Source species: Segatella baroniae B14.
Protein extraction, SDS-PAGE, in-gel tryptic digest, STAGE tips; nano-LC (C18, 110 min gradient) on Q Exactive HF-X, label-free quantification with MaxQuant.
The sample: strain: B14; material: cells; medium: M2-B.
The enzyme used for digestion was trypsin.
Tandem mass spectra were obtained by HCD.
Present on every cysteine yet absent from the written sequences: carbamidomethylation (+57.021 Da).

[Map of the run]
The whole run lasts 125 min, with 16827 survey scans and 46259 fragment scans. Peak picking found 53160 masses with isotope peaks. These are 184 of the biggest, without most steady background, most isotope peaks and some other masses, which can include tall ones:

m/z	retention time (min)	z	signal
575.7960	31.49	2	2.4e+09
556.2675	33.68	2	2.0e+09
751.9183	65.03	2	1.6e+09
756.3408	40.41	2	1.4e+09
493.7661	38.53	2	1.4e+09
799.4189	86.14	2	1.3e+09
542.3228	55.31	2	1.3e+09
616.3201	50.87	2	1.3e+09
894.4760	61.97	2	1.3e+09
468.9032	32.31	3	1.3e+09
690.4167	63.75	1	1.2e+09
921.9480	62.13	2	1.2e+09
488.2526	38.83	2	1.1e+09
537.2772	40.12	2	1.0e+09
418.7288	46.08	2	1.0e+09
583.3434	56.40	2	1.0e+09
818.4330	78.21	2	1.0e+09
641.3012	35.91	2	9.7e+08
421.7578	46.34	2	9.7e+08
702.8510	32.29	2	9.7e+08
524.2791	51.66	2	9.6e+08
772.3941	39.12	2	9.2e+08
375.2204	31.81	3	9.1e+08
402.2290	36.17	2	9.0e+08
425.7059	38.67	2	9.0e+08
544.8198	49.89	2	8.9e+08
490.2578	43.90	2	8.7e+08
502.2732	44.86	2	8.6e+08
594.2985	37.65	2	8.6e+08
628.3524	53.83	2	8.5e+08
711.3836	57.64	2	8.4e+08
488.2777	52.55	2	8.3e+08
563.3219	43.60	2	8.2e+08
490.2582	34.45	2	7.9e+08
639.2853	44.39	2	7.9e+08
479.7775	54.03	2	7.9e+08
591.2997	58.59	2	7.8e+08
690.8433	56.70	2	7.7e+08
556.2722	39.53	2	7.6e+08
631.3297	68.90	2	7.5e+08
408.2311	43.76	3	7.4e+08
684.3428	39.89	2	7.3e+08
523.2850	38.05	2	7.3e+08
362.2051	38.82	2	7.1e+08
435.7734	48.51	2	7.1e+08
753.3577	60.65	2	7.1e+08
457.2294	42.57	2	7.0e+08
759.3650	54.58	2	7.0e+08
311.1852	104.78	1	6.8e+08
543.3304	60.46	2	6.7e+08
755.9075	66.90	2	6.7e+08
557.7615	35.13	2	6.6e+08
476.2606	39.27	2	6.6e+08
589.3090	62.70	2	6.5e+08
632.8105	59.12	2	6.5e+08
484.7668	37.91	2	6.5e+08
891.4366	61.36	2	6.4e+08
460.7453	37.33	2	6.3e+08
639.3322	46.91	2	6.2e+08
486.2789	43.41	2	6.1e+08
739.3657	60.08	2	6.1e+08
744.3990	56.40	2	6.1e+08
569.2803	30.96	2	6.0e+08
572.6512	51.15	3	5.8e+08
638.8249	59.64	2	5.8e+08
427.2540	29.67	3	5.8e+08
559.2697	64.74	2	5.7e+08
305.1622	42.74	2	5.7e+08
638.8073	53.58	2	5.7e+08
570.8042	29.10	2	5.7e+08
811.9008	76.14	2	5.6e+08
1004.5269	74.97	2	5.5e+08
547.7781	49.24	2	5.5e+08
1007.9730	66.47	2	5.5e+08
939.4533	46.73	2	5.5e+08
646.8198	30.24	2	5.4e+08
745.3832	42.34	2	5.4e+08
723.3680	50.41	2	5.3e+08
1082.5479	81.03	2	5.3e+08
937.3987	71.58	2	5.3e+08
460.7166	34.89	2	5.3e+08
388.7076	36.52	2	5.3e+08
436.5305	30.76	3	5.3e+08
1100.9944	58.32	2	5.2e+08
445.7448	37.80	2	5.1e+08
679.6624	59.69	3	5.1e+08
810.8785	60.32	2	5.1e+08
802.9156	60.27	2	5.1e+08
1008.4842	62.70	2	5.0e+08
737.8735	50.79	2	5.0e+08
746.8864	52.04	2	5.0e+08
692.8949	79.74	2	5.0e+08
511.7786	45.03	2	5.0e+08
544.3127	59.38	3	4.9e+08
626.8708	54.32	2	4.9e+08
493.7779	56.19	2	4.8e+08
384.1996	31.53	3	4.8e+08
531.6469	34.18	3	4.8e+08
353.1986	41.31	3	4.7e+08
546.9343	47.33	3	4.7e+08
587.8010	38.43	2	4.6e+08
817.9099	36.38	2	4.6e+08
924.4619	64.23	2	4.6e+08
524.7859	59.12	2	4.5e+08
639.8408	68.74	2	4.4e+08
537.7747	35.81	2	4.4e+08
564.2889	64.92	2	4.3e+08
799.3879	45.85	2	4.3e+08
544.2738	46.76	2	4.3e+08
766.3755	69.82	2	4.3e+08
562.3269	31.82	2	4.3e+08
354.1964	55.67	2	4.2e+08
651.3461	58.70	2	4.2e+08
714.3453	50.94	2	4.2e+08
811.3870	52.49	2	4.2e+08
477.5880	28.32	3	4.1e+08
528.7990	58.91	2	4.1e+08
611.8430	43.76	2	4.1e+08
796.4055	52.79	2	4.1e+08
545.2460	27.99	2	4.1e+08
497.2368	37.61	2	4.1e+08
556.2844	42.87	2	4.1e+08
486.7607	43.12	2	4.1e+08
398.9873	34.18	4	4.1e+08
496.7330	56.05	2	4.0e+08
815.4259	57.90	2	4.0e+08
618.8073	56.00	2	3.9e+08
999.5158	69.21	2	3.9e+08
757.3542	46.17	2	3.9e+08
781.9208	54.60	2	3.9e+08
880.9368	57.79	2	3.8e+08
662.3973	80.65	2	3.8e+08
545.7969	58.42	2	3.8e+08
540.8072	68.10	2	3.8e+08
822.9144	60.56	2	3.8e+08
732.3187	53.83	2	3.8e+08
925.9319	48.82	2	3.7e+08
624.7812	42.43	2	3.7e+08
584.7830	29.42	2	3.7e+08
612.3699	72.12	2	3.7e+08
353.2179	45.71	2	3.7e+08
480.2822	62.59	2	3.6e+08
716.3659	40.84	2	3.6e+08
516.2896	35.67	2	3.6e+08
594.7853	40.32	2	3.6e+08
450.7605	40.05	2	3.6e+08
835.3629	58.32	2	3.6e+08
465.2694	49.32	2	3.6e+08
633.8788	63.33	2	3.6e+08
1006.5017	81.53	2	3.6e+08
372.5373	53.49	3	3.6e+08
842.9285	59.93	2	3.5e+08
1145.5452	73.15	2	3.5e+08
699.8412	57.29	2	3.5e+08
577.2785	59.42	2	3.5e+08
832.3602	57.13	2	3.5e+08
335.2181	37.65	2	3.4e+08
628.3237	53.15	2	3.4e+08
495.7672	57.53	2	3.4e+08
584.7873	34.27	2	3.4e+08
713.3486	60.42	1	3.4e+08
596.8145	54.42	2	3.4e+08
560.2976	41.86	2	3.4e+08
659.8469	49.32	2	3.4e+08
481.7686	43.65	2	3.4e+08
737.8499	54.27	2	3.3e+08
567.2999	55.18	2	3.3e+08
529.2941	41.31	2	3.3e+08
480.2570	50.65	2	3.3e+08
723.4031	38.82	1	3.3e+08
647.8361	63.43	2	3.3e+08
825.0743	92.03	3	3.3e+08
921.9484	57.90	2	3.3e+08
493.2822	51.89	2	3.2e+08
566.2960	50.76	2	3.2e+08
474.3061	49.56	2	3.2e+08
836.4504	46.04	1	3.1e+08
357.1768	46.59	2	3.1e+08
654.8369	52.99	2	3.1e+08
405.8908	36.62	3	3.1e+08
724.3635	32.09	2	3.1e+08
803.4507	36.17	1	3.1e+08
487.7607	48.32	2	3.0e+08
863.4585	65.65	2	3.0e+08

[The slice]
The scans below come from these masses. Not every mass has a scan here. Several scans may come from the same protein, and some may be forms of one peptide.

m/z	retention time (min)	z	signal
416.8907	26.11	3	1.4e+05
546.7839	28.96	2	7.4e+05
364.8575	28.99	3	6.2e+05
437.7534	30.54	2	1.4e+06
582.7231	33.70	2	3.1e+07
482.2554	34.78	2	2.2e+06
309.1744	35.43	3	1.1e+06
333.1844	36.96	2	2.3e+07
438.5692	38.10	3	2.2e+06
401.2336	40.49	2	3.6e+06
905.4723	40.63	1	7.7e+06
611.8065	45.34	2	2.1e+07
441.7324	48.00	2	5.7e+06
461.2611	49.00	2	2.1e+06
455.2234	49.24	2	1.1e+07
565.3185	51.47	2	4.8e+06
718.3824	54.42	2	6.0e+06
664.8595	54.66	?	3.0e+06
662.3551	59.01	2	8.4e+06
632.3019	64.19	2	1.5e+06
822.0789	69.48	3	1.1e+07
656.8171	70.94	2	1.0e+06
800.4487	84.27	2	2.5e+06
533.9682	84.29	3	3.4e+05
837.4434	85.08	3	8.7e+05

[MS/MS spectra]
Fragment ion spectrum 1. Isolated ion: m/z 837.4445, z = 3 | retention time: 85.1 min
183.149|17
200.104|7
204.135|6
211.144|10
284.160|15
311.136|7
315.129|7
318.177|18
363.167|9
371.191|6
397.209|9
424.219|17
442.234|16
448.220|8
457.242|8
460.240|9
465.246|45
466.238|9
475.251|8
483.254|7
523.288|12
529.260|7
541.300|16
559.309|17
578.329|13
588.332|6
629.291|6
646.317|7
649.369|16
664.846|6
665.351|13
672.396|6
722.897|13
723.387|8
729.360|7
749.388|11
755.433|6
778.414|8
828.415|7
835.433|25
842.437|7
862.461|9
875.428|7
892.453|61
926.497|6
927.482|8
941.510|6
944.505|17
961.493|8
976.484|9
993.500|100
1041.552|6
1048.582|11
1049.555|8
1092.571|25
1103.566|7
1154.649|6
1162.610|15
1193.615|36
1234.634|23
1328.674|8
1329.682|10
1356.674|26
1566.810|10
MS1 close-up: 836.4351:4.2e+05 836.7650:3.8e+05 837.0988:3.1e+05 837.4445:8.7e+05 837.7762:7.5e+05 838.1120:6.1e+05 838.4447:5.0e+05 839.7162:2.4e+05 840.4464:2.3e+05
Fragment matches: y2 +GK at 204.135 | y3 +N at 318.177 | y4 +F at 465.246 | y5 +I at 578.329 | y6 +A at 649.369 | y7 +E at 778.414 | y8 +G at 835.433 | y9 +G at 892.453 | y10 +T at 993.500 | y11 +V at 1092.571 | y12 +T at 1193.615 | y13 +Y at 1356.674 | y15 +PL at 1566.810 | b5 at 460.240 | b6 +V at 559.309 | b7 +L at 672.396 | b10 +TGN at 944.505 | b11 +P at 1041.552 | b12 +L at 1154.649 | y4-NH3 at 448.220 | y9-NH3 at 875.428 | y10-NH3 at 976.484 | b3-H2O at 284.160 | b4-H2O at 371.191 | b5-H2O at 442.234 | b6-H2O at 541.300 | b8-H2O at 755.433 | b10-H2O at 926.497 | b10-NH3 at 927.482 | int(PL-CO) at 183.149 | int(PL) at 211.144 | int(GGEA) at 315.129
Suggested sequence: STLSAVLTGNPLYTVTGGEAIFNGK (prob. 99%)
Protein: FeS assembly ATPase SufC (sufC, D8DXH7, Segatella baroniae)

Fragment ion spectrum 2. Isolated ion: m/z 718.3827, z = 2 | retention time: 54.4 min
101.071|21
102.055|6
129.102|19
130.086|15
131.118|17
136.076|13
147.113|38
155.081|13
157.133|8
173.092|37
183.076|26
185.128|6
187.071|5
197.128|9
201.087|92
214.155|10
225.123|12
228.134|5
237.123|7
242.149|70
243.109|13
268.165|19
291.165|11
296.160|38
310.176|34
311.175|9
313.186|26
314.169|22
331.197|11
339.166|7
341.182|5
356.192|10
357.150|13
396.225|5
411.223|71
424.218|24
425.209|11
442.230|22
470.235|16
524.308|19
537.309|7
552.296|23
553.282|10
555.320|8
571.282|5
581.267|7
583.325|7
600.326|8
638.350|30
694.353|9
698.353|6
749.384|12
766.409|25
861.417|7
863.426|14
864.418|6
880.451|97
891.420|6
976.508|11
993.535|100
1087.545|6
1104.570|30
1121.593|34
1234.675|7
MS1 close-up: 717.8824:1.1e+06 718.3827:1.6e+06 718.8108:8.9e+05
Fragment matches: y1 +K at 147.113 | y2 +Y at 310.176 | y3 +T at 411.223 | y4 +I at 524.308 | y5 +N at 638.350 | y6 +Q at 766.409 | y7 +N at 880.451 | y8 +L at 993.535 | y9 +Q at 1121.593 | y10 +L at 1234.675 | b2 +EA at 201.087 | b3 +L at 314.169 | b4 +Q at 442.230 | y1-H2O at 129.102 | y1-NH3 at 130.086 | y6-NH3 at 749.384 | y7-NH3 at 863.426 | y8-NH3 at 976.508 | y9-NH3 at 1104.570 | y9-H2O++ at 552.296 | b2-H2O at 183.076 | b3-H2O at 296.160 | b4-H2O at 424.218 | a1 at 102.055 | a2 at 173.092 | int(AL-CO) at 157.133 | int(AL) at 185.128 | int(LQ-CO) at 214.155 | int(LN) at 228.134 | int(LQ) at 242.149 | int(NQ) at 243.109 | int(ALQ) at 313.186 | int(QLN) at 356.192 | int(NQN) at 357.150 | int(LNQN) at 470.235 | Imm-Q at 101.071 | Imm-Y at 136.076
Suggested sequence: EALQLNQNITYK picked at isotope +1 (prob. 99%)
Protein: Putative lipoprotein (PBR_1856, D8DUV3, Segatella baroniae)

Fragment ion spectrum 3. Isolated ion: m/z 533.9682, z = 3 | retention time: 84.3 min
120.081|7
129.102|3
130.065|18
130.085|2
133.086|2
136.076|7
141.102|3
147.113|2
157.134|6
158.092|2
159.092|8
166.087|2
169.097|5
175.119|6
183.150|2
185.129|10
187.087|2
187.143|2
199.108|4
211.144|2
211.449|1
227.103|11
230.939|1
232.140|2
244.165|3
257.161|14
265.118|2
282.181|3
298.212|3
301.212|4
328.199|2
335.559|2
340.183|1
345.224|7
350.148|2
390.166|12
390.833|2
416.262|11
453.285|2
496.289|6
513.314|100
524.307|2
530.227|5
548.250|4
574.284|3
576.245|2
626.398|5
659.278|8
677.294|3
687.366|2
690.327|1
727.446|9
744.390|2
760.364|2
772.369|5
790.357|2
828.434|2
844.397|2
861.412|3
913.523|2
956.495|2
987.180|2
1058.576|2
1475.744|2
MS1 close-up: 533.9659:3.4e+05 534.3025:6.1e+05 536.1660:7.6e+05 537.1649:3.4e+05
Fragment matches: y1 +R at 175.119 | y2 +G at 232.140 | y3 +L at 345.224 | y4 +A at 416.262 | y5 +P at 513.314 | y5++ at 257.161 | y6 +I at 626.398 | y7 +T at 727.446 | y8 +W at 913.523 | b2 +LA at 185.129 | b3 +L at 298.212 | b5 +PE at 524.307 | b6 +Y at 687.366 | y1-NH3 at 158.092 | y3-NH3 at 328.199 | y5-NH3 at 496.289 | y9-H2O at 1058.576 | b8-H2O at 956.495 | a2 at 157.134 | int(PA-CO) at 141.102 | int(PA) at 169.097 | int(LP-CO) at 183.150 | int(PE-CO) at 199.108 | int(LP) at 211.144 | int(PE) at 227.103 | int(ALP) at 282.181 | int(YW) at 350.148 | int(PEY) at 390.166 | int(PEYW) at 576.245 | int(PEYWT) at 677.294 | Imm-Y at 136.076 | Imm-W at 159.092
Suggested sequence: LALPEYWTIPALGR (prob. 99%)
Protein: Putative lipoprotein (PBR_1856, D8DUV3, Segatella baroniae)

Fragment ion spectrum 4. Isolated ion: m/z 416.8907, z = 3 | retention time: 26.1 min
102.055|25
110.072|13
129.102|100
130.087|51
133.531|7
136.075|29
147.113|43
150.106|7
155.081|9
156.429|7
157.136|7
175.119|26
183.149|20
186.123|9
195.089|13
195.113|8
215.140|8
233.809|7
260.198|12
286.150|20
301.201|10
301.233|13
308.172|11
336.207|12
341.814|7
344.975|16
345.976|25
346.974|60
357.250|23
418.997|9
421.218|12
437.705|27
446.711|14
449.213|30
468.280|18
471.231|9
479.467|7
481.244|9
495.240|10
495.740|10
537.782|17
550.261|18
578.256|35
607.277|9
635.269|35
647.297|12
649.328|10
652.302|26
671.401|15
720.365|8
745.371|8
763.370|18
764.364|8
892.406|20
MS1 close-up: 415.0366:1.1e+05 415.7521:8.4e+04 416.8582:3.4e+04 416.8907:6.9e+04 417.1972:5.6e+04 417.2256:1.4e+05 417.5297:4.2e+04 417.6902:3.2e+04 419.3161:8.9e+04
Fragment matches: y1 +K at 147.113 | y2 +L at 260.198 | y3 +P at 357.250 | y6 +GKE at 671.401 | y6++ at 336.207 | b2 +RE at 286.150 | b3 +Y at 449.213 | b4 +E at 578.256 | b6 +GK at 763.370 | b7 +E at 892.406 | b7++ at 446.711 | b8++ +P at 495.240 | y1-H2O at 129.102 | y1-NH3 at 130.087 | y4-H2O at 468.280 | b7-H2O++ at 437.705 | a3 at 421.218 | a4 at 550.261 | int(GK) at 186.123 | Imm-E at 102.055 | Imm-Y at 136.075 | b8++ 13C at 495.740
Suggested sequence: REYEGKEPLK (prob. 99%)
Protein: FeS assembly ATPase SufC (sufC, D8DXH7, Segatella baroniae)

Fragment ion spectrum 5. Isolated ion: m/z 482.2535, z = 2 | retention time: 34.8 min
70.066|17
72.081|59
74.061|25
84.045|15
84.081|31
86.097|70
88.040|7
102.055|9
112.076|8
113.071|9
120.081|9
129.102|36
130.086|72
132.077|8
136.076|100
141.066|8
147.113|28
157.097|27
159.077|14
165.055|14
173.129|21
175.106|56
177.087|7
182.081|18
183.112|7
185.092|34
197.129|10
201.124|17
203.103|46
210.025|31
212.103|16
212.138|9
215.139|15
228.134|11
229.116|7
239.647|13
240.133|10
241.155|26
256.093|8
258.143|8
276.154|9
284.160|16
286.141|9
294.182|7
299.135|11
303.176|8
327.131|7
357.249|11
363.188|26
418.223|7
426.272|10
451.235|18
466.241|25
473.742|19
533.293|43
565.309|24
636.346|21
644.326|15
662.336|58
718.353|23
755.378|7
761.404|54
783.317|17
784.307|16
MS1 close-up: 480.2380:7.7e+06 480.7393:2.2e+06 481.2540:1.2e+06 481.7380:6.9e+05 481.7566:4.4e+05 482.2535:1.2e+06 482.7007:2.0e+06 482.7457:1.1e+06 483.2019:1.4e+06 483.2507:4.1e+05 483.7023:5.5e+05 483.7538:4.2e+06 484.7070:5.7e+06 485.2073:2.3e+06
Fragment matches: y1 +K at 147.113 | y2 +E at 276.154 | y3 +S at 363.188 | y5 +GL at 533.293 | y6 +E at 662.336 | y7 +V at 761.404 | b2 +TT at 203.103 | y1-H2O at 129.102 | y1-NH3 at 130.086 | y2-H2O at 258.143 | y6-H2O at 644.326 | b2-H2O at 185.092 | b3-H2O at 284.160 | a1 at 74.061 | a2 at 175.106 | precursor-NH3++ at 473.742 | int(TV-CO) at 173.129 | int(TV-H2O) at 183.112 | int(TV) at 201.124 | int(VE) at 229.116 | int(VEG) at 286.141 | Imm-V at 72.081 | Imm-E-H2O at 84.045 | Imm-K-NH3 at 84.081 | Imm-L/I at 86.097 | Imm-E at 102.055
Suggested sequence: TTVEGLSEK (prob. 99%)
Protein: Vitamin B12-dependent ribonucleotide reductase (PBR_1649, D8DVP1, Segatella baroniae)

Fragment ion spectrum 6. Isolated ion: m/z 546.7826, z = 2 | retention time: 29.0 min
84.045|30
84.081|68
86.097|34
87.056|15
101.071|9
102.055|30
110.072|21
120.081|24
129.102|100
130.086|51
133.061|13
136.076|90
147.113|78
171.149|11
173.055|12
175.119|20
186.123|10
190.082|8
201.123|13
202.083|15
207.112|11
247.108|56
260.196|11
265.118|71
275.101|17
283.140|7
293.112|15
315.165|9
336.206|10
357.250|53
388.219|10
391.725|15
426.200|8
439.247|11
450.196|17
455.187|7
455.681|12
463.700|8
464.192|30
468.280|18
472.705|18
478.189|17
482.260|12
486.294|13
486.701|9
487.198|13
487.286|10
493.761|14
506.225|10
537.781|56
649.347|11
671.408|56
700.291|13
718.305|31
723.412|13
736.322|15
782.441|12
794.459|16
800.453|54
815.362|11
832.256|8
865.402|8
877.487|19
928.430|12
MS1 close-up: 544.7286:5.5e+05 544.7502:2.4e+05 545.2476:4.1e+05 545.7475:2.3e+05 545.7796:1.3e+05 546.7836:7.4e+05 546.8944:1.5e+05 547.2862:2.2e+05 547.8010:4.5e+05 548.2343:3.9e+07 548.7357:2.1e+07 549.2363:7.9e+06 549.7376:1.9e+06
Against scan 4, this peptide measures about 156.10 Da lighter. Recurring here: that scan's y1, y2, y3, y6 and y6++. Moved by the same mass: that scan's b3 to 293.112 (b2 here), b7 to 736.322 (b6 here).
Fragment matches: y1 +K at 147.113 | y2 +L at 260.196 | y3 +P at 357.250 | y4 +E at 486.294 | y6 +GK at 671.408 | y6++ at 336.206 | y7 +E at 800.453 | y8++ +Y at 482.260 | b2 +EY at 293.112 | b6 at 736.322 | y1-H2O at 129.102 | y1-NH3 at 130.086 | y4-H2O at 468.280 | y7-H2O at 782.441 | y7-H2O++ at 391.725 | b2-H2O at 275.101 | b6-H2O at 718.305 | b7-H2O at 815.362 | b8-H2O at 928.430 | a1 at 102.055 | a2 at 265.118 | precursor-H2O++ at 537.781 | int(GK) at 186.123 | int(EGK) at 315.165 | Imm-E-H2O at 84.045 | Imm-K-NH3 at 84.081 | Imm-L/I at 86.097 | Imm-Y at 136.076
Suggested sequence: EYEGKEPLK (prob. 99%)
Protein: FeS assembly ATPase SufC (sufC, D8DXH7, Segatella baroniae)

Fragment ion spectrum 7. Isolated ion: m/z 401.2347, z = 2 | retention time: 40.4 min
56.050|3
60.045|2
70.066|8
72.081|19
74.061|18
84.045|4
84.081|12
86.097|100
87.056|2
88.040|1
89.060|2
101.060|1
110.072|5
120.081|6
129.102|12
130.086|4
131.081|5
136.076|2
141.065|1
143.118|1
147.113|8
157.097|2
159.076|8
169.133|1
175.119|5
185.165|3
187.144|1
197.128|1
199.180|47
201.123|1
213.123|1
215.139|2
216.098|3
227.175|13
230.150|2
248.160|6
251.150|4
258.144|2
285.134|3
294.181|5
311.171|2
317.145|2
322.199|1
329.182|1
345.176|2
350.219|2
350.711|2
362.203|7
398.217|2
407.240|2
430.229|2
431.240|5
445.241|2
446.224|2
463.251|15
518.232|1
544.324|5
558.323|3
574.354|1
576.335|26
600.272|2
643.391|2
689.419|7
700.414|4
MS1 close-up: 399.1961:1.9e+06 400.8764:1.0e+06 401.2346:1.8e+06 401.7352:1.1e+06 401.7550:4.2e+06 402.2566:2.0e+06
Fragment matches: y1 +K at 147.113 | y2 +F at 294.181 | y3 +H at 431.240 | y4 +L at 544.324 | y5 +V at 643.391 | y5++ at 322.199 | y6 +G at 700.414 | y6++ at 350.711 | b2 +TG at 159.076 | b3 +V at 258.144 | y1-H2O at 129.102 | y1-NH3 at 130.086 | b2-H2O at 141.065 | a1 at 74.061 | a2 at 131.081 | a3 at 230.150 | int(GV) at 157.097 | int(LH) at 251.150 | int(HF) at 285.134 | int(VLH) at 350.219 | int(LHF) at 398.217 | int(GVLH) at 407.240 | Imm-V at 72.081 | Imm-K-NH3 at 84.081 | Imm-L/I at 86.097 | Imm-H at 110.072 | Imm-F at 120.081
Suggested sequence: TGVLHFK (prob. 99%)
Protein: Putative lipoprotein (PBR_1856, D8DUV3, Segatella baroniae)

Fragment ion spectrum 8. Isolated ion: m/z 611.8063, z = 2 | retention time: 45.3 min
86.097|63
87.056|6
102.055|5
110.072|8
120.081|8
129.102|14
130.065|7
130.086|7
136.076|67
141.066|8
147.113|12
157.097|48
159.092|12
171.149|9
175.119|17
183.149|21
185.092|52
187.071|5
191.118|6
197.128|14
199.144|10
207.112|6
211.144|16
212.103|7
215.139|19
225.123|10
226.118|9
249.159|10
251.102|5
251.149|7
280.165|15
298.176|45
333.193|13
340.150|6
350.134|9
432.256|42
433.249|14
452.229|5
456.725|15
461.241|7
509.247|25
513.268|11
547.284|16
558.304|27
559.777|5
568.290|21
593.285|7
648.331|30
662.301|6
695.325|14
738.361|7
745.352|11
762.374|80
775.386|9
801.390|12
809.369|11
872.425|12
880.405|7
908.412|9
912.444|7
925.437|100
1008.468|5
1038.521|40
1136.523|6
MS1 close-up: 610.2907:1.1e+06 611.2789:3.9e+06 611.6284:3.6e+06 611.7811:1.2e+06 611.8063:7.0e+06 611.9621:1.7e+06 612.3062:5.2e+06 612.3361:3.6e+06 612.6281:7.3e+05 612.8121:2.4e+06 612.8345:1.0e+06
Fragment matches: y1 +R at 175.119 | y4 +GSI at 432.256 | y5 +D at 547.284 | y6 +T at 648.331 | y7 +N at 762.374 | y8 +Y at 925.437 | y9 +L at 1038.521 | y10++ +P at 568.290 | b2 +SP at 185.092 | b3 +L at 298.176 | b4 +Y at 461.241 | y7-NH3 at 745.352 | y8-NH3 at 908.412 | y10-NH3++ at 559.777 | b3-H2O at 280.165 | a2 at 157.097 | int(PL-CO) at 183.149 | int(PL) at 211.144 | Imm-L/I at 86.097 | Imm-N at 87.056 | Imm-Y at 136.076
Suggested sequence: SPLYNTDGSIR (prob. 99%)
Protein: Putative lipoprotein (PBR_1856, D8DUV3, Segatella baroniae)
Likely interfering peptide: ADYANEPQWK/2 at m/z 611.28, with y1 at 147.113 | b2 at 187.071 | y2 at 333.193 | b3 at 350.134 | y4 at 558.304 | y6 at 801.390 | y7 at 872.425

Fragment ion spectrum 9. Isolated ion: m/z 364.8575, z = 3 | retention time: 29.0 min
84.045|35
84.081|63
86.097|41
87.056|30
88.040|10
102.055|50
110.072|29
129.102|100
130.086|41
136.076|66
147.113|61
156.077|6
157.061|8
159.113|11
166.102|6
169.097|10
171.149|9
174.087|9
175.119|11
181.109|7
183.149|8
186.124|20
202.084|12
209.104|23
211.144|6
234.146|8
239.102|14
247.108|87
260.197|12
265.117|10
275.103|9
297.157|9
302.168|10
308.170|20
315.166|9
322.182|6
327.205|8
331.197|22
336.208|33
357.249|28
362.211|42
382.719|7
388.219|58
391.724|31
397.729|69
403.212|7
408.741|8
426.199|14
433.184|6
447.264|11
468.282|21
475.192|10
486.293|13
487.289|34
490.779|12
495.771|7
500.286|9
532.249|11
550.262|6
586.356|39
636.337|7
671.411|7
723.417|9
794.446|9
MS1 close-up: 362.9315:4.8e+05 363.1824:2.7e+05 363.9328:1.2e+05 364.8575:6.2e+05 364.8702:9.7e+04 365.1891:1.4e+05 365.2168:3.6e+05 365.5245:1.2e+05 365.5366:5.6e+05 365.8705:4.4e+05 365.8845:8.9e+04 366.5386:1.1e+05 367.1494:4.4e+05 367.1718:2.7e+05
The same neutral mass as scan 6, in a different charge state and at about the same time. The peaks in common include that scan's y1, y2, y3, y4, y6 and y6++.
Fragment matches: y1 +K at 147.113 | y2 +L at 260.197 | y3 +P at 357.249 | y4 +E at 486.293 | y6 +GK at 671.411 | y6++ at 336.208 | y1-H2O at 129.102 | y1-NH3 at 130.086 | y4-H2O at 468.282 | y6-H2O++ at 327.205 | y7-H2O++ at 391.724 | b2-H2O at 275.103 | a1 at 102.055 | a2 at 265.117 | int(EGK-H2O) at 297.157 | int(EGK) at 315.166 | Imm-E-H2O at 84.045 | Imm-K-NH3 at 84.081 | Imm-L/I at 86.097 | Imm-Y at 136.076
Suggested sequence: EYEGKEPLK (prob. 99%)
Protein: FeS assembly ATPase SufC (sufC, D8DXH7, Segatella baroniae)
Likely interfering peptide: NSVAHVVGPSK/3 at m/z 365.54, with b2 at 202.084 | y2 at 234.146 | y3 at 331.197 | y4 at 388.219 | y5 at 487.289 | y6 at 586.356 | y7 at 723.417 | y8 at 794.446

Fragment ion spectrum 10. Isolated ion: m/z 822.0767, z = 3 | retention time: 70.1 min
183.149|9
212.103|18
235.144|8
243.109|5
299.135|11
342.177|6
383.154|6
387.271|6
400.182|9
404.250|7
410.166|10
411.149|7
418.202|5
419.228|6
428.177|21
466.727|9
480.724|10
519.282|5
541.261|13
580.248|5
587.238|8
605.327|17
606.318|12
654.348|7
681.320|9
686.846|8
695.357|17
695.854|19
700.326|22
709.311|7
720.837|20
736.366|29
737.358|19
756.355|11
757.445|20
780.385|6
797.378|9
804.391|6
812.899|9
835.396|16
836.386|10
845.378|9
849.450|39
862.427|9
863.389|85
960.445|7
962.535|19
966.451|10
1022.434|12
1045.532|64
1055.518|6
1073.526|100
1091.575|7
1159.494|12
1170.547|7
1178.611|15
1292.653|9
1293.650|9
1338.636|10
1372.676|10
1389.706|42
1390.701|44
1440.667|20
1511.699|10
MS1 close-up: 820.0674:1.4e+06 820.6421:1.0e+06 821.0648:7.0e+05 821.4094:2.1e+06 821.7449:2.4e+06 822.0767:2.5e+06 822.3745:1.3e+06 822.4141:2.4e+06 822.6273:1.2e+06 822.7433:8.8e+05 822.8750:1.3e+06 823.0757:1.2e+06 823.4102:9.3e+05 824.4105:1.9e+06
Fragment matches: -
Suggested sequence: no peptide assigned

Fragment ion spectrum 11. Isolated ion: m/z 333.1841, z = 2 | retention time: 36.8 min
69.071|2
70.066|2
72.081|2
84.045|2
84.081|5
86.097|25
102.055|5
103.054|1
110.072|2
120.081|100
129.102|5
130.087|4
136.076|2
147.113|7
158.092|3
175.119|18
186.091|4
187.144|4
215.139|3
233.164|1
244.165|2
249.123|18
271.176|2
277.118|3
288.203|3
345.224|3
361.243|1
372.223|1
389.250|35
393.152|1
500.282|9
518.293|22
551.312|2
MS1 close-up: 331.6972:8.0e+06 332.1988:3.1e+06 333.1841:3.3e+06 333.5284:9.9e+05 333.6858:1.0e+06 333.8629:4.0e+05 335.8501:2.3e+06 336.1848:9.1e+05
Fragment matches: y1 +K at 147.113 | y6 at 518.293 | b2 +FT at 249.123 | y1-H2O at 129.102 | y1-NH3 at 130.087 | y6-H2O at 500.282 | Imm-K-NH3 at 84.081 | Imm-F at 120.081
Suggested sequence: FTAAAGK (prob. 25%)
Protein: Cation efflux family protein (PBR_1531, D8DTU6, Segatella baroniae), if the peptide is right

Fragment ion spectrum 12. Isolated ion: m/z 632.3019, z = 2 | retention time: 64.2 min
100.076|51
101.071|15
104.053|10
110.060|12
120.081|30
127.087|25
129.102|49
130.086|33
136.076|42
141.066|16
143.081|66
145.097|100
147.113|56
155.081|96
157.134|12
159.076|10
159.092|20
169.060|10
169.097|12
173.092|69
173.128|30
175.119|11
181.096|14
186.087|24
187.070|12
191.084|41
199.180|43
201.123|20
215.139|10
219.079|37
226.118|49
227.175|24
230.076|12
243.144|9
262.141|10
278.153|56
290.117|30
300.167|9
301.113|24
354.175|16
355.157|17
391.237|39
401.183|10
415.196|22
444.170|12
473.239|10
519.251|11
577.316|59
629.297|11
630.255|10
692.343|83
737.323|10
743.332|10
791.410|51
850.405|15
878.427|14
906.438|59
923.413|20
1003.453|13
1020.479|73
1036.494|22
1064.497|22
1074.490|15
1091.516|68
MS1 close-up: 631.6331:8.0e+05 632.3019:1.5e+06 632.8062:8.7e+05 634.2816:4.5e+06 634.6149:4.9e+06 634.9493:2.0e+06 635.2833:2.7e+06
Fragment matches: y1 +K at 147.113 | y2 +M at 278.153 | y3 +L at 391.237 | y4 +W at 577.316 | y5 +D at 692.343 | y6 +V at 791.410 | y7 +D at 906.438 | y8 +N at 1020.479 | y9 +A at 1091.516 | b2 +AT at 173.092 | y1-H2O at 129.102 | y1-NH3 at 130.086 | y8-NH3 at 1003.453 | y9-NH3 at 1074.490 | b2-H2O at 155.081 | b3-H2O at 226.118 | a2 at 145.097 | int(AN) at 186.087 | int(ND) at 230.076 | int(AND) at 301.113 | int(VDW) at 401.183 | int(DWL) at 415.196 | int(NDVD) at 444.170 | Imm-M at 104.053 | Imm-W at 159.092
Suggested sequence: ATANDVDWLMK (prob. 99%)
Protein: Vitamin B12-dependent ribonucleotide reductase (PBR_1649, D8DVP1, Segatella baroniae)

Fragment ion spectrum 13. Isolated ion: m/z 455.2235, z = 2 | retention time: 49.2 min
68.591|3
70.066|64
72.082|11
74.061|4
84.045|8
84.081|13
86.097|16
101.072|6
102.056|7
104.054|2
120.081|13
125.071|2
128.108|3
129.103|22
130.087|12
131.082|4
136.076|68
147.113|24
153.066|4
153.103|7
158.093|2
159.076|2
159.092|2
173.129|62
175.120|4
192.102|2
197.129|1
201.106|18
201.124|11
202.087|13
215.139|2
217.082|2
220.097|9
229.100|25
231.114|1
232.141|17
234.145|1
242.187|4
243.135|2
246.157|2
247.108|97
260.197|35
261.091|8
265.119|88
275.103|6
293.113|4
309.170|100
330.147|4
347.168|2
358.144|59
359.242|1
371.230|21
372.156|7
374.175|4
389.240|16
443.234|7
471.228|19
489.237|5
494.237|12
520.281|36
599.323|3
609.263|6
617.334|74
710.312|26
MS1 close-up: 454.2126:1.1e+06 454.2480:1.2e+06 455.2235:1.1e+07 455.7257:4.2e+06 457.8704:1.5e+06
Fragment matches: y1 +K at 147.113 | y2 +L at 260.197 | y3 +E at 389.240 | y4 +M at 520.281 | y5 +P at 617.334 | y5++ at 309.170 | b2 +EY at 293.113 | y1-H2O at 129.103 | y1-NH3 at 130.087 | y2-H2O at 242.187 | y3-H2O at 371.230 | y5-H2O at 599.323 | b2-H2O at 275.103 | b3-H2O at 372.156 | a1 at 102.056 | a2 at 265.119 | int(PM-CO) at 201.106 | int(EL-CO) at 215.139 | int(PM) at 229.100 | int(EL) at 243.135 | int(ME) at 261.091 | int(PME) at 358.144 | int(MEL) at 374.175 | int(PMEL) at 471.228 | Imm-P at 70.066 | Imm-E-H2O at 84.045 | Imm-K-NH3 at 84.081 | Imm-L/I at 86.097 | Imm-M at 104.054 | Imm-Y at 136.076
Suggested sequence: EYPMELK (prob. 95%)
Protein: Putative lipoprotein (PBR_1856, D8DUV3, Segatella baroniae)

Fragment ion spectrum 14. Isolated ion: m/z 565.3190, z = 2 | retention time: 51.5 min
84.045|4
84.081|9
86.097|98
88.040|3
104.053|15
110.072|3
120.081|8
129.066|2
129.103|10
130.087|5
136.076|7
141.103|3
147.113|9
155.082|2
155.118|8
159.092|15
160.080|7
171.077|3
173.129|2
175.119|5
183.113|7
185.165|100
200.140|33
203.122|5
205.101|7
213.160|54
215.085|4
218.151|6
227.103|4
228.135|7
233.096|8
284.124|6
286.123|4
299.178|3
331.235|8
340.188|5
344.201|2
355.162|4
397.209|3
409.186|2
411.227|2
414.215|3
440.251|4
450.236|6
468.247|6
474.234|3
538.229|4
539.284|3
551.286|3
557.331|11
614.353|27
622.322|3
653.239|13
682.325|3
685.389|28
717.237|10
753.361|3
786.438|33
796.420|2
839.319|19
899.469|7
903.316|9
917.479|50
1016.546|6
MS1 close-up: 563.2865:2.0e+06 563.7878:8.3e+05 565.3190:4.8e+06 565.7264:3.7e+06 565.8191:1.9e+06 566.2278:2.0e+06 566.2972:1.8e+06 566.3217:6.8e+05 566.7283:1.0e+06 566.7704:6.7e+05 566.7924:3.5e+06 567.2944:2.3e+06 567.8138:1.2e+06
Fragment matches: y1 +K at 147.113 | y2 +A at 218.151 | y3 +L at 331.235 | y5 +PE at 557.331 | y6 +G at 614.353 | y7 +A at 685.389 | y8 +T at 786.438 | y9 +M at 917.479 | y10 +V at 1016.546 | b2 +IV at 213.160 | b3 +M at 344.201 | y1-H2O at 129.103 | y1-NH3 at 130.087 | y2-H2O at 200.140 | y9-H2O at 899.469 | y9-H2O++ at 450.236 | a2 at 185.165 | int(AG) at 129.066 | int(GP) at 155.082 | int(MT-CO) at 205.101 | int(MT-H2O) at 215.085 | int(PE) at 227.103 | int(MT) at 233.096 | int(GPE) at 284.124 | int(PEL) at 340.188 | int(AGPE) at 355.162 | int(GPEL) at 397.209 | int(PELA) at 411.227 | Imm-E-H2O at 84.045 | Imm-K-NH3 at 84.081 | Imm-L/I at 86.097 | Imm-M at 104.053
Suggested sequence: IVMTAGPELAK (prob. 99%)
Protein: FeS assembly ATPase SufC (sufC, D8DXH7, Segatella baroniae)

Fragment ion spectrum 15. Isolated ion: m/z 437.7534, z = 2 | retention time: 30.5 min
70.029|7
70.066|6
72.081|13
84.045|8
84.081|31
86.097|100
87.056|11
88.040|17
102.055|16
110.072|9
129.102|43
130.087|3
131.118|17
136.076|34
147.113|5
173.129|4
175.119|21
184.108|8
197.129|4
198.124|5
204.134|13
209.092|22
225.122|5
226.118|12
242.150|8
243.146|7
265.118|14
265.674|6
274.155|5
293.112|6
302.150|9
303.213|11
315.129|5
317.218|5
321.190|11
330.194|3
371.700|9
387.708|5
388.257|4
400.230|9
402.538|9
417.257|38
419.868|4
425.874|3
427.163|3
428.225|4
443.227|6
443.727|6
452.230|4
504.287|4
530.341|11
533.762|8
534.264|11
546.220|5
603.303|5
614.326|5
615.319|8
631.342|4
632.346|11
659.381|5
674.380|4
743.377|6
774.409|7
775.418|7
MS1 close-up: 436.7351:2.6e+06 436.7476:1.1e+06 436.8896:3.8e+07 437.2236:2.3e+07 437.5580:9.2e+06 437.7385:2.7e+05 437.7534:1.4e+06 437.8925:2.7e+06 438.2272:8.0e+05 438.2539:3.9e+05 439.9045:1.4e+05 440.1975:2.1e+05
Fragment matches: y1 +K at 147.113 | y7 at 674.380 | y8 +T at 775.418 | b5 at 443.227 | y1-H2O at 129.102 | y1-NH3 at 130.087 | a2 at 173.129 | Imm-V at 72.081 | Imm-K-NH3 at 84.081 | Imm-N at 87.056
Suggested sequence: VTGANVSVK (prob. 70%)
Protein: Vitamin B12-dependent ribonucleotide reductase (PBR_1649, D8DVP1, Segatella baroniae), if the peptide is right
Likely interfering peptide: NKYEDEINKR/3 at m/z 436.89, with y1 at 175.119 | b2 at 243.146 | y2 at 303.213 | y3 at 417.257 | y4 at 530.341 | y5 at 659.381 | y6 at 774.409

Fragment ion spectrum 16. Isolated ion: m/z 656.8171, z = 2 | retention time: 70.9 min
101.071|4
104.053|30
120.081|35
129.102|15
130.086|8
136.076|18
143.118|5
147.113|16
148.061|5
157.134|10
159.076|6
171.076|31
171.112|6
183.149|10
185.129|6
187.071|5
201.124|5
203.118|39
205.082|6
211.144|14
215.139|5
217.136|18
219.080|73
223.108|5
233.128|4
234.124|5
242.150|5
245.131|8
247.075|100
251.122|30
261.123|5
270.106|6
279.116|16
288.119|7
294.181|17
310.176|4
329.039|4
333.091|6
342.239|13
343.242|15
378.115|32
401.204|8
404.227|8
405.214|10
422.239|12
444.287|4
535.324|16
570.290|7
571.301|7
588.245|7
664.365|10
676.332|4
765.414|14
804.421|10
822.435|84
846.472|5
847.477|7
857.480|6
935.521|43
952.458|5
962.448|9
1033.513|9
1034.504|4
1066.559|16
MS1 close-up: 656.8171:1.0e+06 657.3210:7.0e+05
Fragment matches: y1 +K at 147.113 | y2 +F at 294.181 | y3 +Q at 422.239 | y4 +L at 535.324 | y5 +E at 664.365 | y6 +T at 765.414 | y7 +G at 822.435 | y8 +L at 935.521 | y9 +M at 1066.559 | b2 +DM at 247.075 | b3 +M at 378.115 | y1-H2O at 129.102 | y1-NH3 at 130.086 | y3-H2O at 404.227 | y3-NH3 at 405.214 | y7-H2O at 804.421 | a2 at 219.080 | int(LG-CO) at 143.118 | int(GT) at 159.076 | int(LG) at 171.112 | int(ML-CO) at 217.136 | int(LQ) at 242.150 | int(ML) at 245.131 | int(GTE-H2O) at 270.106 | int(GTE) at 288.119 | int(LGTE) at 401.204 | Imm-Q at 101.071 | Imm-M at 104.053 | Imm-F at 120.081
Suggested sequence: DMMLGTELQFK (prob. 99%)
Protein: Putative lipoprotein (PBR_1856, D8DUV3, Segatella baroniae)

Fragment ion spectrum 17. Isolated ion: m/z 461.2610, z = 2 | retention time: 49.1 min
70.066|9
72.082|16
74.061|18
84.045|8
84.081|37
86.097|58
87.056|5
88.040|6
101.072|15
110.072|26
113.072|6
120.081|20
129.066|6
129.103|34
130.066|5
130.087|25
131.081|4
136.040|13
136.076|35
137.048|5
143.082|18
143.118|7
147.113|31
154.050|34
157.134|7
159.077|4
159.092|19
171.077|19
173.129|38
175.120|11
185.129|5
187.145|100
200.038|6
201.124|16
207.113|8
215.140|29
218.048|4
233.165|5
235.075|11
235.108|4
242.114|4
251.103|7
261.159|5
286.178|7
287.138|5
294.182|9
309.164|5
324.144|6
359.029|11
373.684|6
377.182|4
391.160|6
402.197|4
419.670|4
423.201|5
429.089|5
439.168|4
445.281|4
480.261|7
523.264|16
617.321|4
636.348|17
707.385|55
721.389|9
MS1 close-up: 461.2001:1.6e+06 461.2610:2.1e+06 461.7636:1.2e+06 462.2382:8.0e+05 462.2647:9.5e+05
Fragment matches: y1 +R at 175.120 | y4 +NAY at 523.264 | y5 +L at 636.348 | y6 +A at 707.385 | b2 +TL at 215.140 | b3 +A at 286.178 | a1 at 74.061 | a2 at 187.145 | Imm-L/I at 86.097 | Imm-N at 87.056 | Imm-Y at 136.076
Suggested sequence: TLALNAYR (prob. 98%)
Protein: Vitamin B12-dependent ribonucleotide reductase (PBR_1649, D8DVP1, Segatella baroniae)

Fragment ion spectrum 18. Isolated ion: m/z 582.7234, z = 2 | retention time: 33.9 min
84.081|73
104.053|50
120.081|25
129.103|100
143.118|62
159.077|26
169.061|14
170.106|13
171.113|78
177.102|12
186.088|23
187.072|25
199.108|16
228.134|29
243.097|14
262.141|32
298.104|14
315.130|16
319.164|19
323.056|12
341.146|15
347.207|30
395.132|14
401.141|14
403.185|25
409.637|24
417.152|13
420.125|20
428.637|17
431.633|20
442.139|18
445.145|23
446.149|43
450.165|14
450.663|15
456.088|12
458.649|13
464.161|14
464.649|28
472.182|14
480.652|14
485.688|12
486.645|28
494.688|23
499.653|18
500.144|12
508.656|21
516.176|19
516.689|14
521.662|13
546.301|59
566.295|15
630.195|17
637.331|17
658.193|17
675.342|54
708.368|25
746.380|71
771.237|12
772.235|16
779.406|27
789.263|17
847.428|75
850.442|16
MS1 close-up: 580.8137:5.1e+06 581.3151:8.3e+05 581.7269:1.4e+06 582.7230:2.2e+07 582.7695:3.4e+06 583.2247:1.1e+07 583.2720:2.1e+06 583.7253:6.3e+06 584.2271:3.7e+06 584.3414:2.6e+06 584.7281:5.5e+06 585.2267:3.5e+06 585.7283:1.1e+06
Fragment matches: -
Suggested sequence: unidentified

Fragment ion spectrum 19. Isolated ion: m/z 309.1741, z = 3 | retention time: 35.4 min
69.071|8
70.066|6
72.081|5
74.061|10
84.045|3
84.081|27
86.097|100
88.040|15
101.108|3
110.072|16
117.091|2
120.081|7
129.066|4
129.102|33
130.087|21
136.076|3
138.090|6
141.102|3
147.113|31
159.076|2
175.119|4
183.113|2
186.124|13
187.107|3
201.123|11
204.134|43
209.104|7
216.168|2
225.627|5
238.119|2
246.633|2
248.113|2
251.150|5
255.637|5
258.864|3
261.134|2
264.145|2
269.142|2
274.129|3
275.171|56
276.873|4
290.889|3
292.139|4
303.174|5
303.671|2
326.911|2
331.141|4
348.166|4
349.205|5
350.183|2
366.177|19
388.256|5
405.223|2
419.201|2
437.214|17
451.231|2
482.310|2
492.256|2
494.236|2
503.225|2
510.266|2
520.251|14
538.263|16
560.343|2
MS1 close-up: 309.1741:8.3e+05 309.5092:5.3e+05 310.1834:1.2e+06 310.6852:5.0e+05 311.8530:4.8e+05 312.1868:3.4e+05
Fragment matches: y1 +K at 147.113 | y1++ at 74.061 | y2 +G at 204.134 | y3 +A at 275.171 | y3++ at 138.090 | y4 +I at 388.256 | y6 +AT at 560.343 | y7++ +H at 349.205 | b3 +DLH at 366.177 | b4 +A at 437.214 | b5 +T at 538.263 | y1-H2O at 129.102 | y1-NH3 at 130.087 | y2-H2O at 186.124 | y2-NH3 at 187.107 | b3-H2O at 348.166 | b4-H2O at 419.201 | b5-H2O at 520.251 | a1 at 88.040 | a2 at 201.123 | a5 at 510.266 | precursor-H2O+++ at 303.174 | int(AG) at 129.066 | int(HA) at 209.104 | int(LH) at 251.150 | Imm-K-NH3 at 84.081 | Imm-L/I at 86.097 | Imm-K at 101.108 | Imm-H at 110.072
Suggested sequence: DLHATIAGK (prob. 99%)
Protein: FeS assembly ATPase SufC (sufC, D8DXH7, Segatella baroniae)

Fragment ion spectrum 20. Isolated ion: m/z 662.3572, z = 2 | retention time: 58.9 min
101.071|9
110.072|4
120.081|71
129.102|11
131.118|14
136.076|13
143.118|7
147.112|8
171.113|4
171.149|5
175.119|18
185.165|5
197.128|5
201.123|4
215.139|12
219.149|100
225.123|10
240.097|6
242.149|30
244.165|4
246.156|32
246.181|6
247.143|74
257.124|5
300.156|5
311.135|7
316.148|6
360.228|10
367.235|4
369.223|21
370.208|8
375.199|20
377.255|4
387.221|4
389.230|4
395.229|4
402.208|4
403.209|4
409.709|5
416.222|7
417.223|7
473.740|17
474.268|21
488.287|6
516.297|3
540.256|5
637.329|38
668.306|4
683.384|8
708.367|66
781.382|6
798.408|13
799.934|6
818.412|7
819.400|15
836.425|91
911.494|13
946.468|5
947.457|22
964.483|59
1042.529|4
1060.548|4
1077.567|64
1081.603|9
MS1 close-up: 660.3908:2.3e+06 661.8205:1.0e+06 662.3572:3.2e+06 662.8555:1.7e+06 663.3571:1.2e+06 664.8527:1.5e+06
Fragment matches: y1 +R at 175.119 | y2 +A at 246.156 | y3 +E at 375.199 | y4 +V at 474.268 | y5 +Y at 637.329 | y6 +A at 708.367 | y7 +Q at 836.425 | y8 +Q at 964.483 | y9 +L at 1077.567 | b2 +FV at 247.143 | b3 +L at 360.228 | b4 +Q at 488.287 | y7-H2O at 818.412 | y7-NH3 at 819.400 | y7-H2O++ at 409.709 | y8-H2O at 946.468 | y8-NH3 at 947.457 | y8-H2O++ at 473.740 | b9-H2O at 1060.548 | a2 at 219.149 | int(LQ) at 242.149 | int(QQ) at 257.124 | int(VEA) at 300.156 | int(LQQ) at 370.208 | Imm-Q at 101.071 | Imm-F at 120.081 | Imm-Y at 136.076
Suggested sequence: FVLQQAYVEAR (prob. 99%)
Protein: Putative lipoprotein (PBR_1856, D8DUV3, Segatella baroniae)

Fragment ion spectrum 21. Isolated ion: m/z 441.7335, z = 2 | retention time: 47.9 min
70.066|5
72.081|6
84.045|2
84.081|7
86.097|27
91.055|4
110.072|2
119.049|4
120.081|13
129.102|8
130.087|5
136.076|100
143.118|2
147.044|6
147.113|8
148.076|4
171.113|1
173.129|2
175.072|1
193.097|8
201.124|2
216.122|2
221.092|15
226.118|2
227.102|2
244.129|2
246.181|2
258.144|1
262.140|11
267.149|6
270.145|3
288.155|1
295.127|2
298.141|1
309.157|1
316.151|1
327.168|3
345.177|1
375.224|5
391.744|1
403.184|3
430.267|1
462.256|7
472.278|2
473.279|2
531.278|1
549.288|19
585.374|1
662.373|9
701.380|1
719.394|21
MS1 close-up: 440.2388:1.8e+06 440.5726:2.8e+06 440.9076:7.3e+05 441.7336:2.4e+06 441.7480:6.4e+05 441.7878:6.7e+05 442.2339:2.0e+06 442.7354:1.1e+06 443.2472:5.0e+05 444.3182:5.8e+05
Fragment matches: y1 +K at 147.113 | y2 +D at 262.140 | y3 +L at 375.224 | y4 +S at 462.256 | y5 +S at 549.288 | y6 +L at 662.373 | y7 +G at 719.394 | b2 +YG at 221.092 | y1-H2O at 129.102 | y1-NH3 at 130.087 | y2-H2O at 244.129 | y5-H2O at 531.278 | y7-H2O at 701.380 | a2 at 193.097 | int(GL-CO) at 143.118 | int(GL) at 171.113 | int(LS-CO) at 173.129 | int(SS) at 175.072 | int(LS) at 201.124 | int(GLS) at 258.144 | int(LSS-H2O) at 270.145 | int(LSS) at 288.155 | int(SLD-H2O) at 298.141 | int(SLD) at 316.151 | int(GLSS) at 345.177 | int(SSLD) at 403.184 | Imm-K-NH3 at 84.081 | Imm-L/I at 86.097 | Imm-Y at 136.076
Suggested sequence: YGLSSLDK (prob. 99%)
Protein: Putative lipoprotein (PBR_1856, D8DUV3, Segatella baroniae)

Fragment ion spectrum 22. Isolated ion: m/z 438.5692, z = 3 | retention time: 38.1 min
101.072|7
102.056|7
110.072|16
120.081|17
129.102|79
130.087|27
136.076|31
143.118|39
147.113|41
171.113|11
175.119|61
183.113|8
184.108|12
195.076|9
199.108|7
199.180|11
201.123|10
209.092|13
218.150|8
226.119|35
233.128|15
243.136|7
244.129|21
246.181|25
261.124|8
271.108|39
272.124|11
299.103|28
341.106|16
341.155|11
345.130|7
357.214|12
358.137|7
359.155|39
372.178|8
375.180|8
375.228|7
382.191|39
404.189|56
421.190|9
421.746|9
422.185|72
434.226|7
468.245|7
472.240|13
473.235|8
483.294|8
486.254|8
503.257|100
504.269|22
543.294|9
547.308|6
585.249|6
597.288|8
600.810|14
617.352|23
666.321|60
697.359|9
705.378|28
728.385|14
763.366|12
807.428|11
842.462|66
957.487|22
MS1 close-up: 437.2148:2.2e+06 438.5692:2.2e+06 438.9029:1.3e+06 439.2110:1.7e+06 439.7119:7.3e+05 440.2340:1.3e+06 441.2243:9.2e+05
Fragment matches: y1 +K at 147.113 | y2 +V at 246.181 | y3 +E at 375.228 | y4 +E at 504.269 | y5 +L at 617.352 | y7 +PQ at 842.462 | y8 +D at 957.487 | y9++ +K at 543.294 | y10++ +D at 600.810 | b3 +IDK at 357.214 | b4 +D at 472.240 | b6 +PQ at 697.359 | y1-H2O at 129.102 | y1-NH3 at 130.087 | y4-H2O at 486.254 | y6-NH3 at 728.385 | a2 at 201.123 | int(DKD) at 359.155 | int(LEE) at 372.178 | int(PQLE) at 468.245 | int(PQLEE) at 597.288 | Imm-Q at 101.072 | Imm-E at 102.056
Suggested sequence: IDKDPQLEEVK (prob. 99%)
Protein: Vitamin B12-dependent ribonucleotide reductase (PBR_1649, D8DVP1, Segatella baroniae)

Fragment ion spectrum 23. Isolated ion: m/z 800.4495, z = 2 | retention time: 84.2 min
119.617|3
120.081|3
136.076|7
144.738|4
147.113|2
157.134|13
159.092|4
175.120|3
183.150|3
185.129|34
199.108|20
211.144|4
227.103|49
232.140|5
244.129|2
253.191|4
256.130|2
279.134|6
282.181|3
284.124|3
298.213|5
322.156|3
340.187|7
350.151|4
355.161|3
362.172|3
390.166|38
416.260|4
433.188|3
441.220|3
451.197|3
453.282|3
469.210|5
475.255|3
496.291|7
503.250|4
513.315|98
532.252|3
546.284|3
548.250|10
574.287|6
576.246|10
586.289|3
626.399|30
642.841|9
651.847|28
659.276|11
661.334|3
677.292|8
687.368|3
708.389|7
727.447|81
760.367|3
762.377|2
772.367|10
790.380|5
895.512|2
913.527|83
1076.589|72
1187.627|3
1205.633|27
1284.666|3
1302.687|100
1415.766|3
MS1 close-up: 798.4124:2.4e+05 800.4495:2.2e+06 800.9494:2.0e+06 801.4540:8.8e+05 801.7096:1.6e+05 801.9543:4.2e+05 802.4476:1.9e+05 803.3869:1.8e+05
The same neutral mass as scan 3, in a different charge state and at about the same time. The peaks in common include that scan's b6, y1, y2, y4, y5, y6, y7 and y8.
Fragment matches: y1 +R at 175.120 | y2 +G at 232.140 | y4 +AL at 416.260 | y5 +P at 513.315 | y6 +I at 626.399 | y7 +T at 727.447 | y8 +W at 913.527 | y9 +Y at 1076.589 | y10 +E at 1205.633 | y11 +P at 1302.687 | y11++ at 651.847 | y12 +L at 1415.766 | y12++ at 708.389 | b2 +LA at 185.129 | b3 +L at 298.213 | b6 +PEY at 687.368 | y5-NH3 at 496.291 | y8-H2O at 895.512 | y10-H2O at 1187.627 | y11-H2O at 1284.666 | y11-H2O++ at 642.841 | a2 at 157.134 | int(LP-CO) at 183.150 | int(PE-CO) at 199.108 | int(LP) at 211.144 | int(PE) at 227.103 | int(ALP) at 282.181 | int(YW-CO) at 322.156 | int(LPE) at 340.187 | int(YW) at 350.151 | int(PEY) at 390.166 | int(YWT-H2O) at 433.188 | int(YWT) at 451.197 | int(LPEY) at 503.250 | int(PEYW) at 576.246 | int(PEYWT) at 677.292 | int(PEYWTI) at 790.380 | Imm-Y at 136.076 | Imm-W at 159.092
Suggested sequence: LALPEYWTIPALGR (prob. 99%)
Protein: Putative lipoprotein (PBR_1856, D8DUV3, Segatella baroniae)

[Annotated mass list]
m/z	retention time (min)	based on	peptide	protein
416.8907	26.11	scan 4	REYEGKEPLK	sufC
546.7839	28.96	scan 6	EYEGKEPLK	sufC
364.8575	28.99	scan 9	EYEGKEPLK	sufC
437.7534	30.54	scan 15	VTGANVSVK (uncertain)	Vitamin B12-dependent ribonucleotide reductase (D8DVP1), if the peptide is right
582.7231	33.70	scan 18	not assigned	-
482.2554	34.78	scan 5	TTVEGLSEK	Vitamin B12-dependent ribonucleotide reductase (D8DVP1)
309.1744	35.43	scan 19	DLHATIAGK	sufC
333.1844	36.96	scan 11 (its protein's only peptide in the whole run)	FTAAAGK (only a guess)	Cation efflux family protein (D8DTU6), if the peptide is right (rests on one peptide)
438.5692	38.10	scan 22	IDKDPQLEEVK	Vitamin B12-dependent ribonucleotide reductase (D8DVP1)
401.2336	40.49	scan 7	TGVLHFK	Putative lipoprotein (D8DUV3)
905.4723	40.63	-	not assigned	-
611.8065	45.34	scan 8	SPLYNTDGSIR	Putative lipoprotein (D8DUV3)
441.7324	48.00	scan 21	YGLSSLDK	Putative lipoprotein (D8DUV3)
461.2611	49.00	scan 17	TLALNAYR	Vitamin B12-dependent ribonucleotide reductase (D8DVP1)
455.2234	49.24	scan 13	EYPMELK	Putative lipoprotein (D8DUV3)
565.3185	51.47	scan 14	IVMTAGPELAK	sufC
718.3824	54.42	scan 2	EALQLNQNITYK picked at isotope +1	Putative lipoprotein (D8DUV3)
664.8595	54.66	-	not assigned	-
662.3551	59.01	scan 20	FVLQQAYVEAR	Putative lipoprotein (D8DUV3)
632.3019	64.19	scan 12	ATANDVDWLMK	Vitamin B12-dependent ribonucleotide reductase (D8DVP1)
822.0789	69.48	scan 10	not assigned	-
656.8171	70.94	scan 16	DMMLGTELQFK	Putative lipoprotein (D8DUV3)
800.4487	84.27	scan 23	LALPEYWTIPALGR	Putative lipoprotein (D8DUV3)
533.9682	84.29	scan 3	LALPEYWTIPALGR	Putative lipoprotein (D8DUV3)
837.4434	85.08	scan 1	STLSAVLTGNPLYTVTGGEAIFNGK	sufC

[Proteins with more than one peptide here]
- Scans 1, 4, 6, 9, 14 and 19: 5 peptides of FeS assembly ATPase SufC (sufC, D8DXH7, Segatella baroniae). These scans cover residues 6-14, 41-65, 107-116 and 224-234 of its 254 residues.
- Scans 2, 3, 7, 8, 13, 16, 20, 21 and 23: 8 peptides of Putative lipoprotein (PBR_1856, D8DUV3, Segatella baroniae). These scans cover residues 31-42, 63-70, 109-119, 131-137, 160-173, 346-356, 419-429 and 517-523 of its 526 residues.
- Scans 5, 12, 17 and 22: 4 peptides of Vitamin B12-dependent ribonucleotide reductase (PBR_1649, D8DVP1, Segatella baroniae). These scans cover residues 365-375, 428-435, 579-589 and 762-770 of its 861 residues. Scan 15 may belong here too.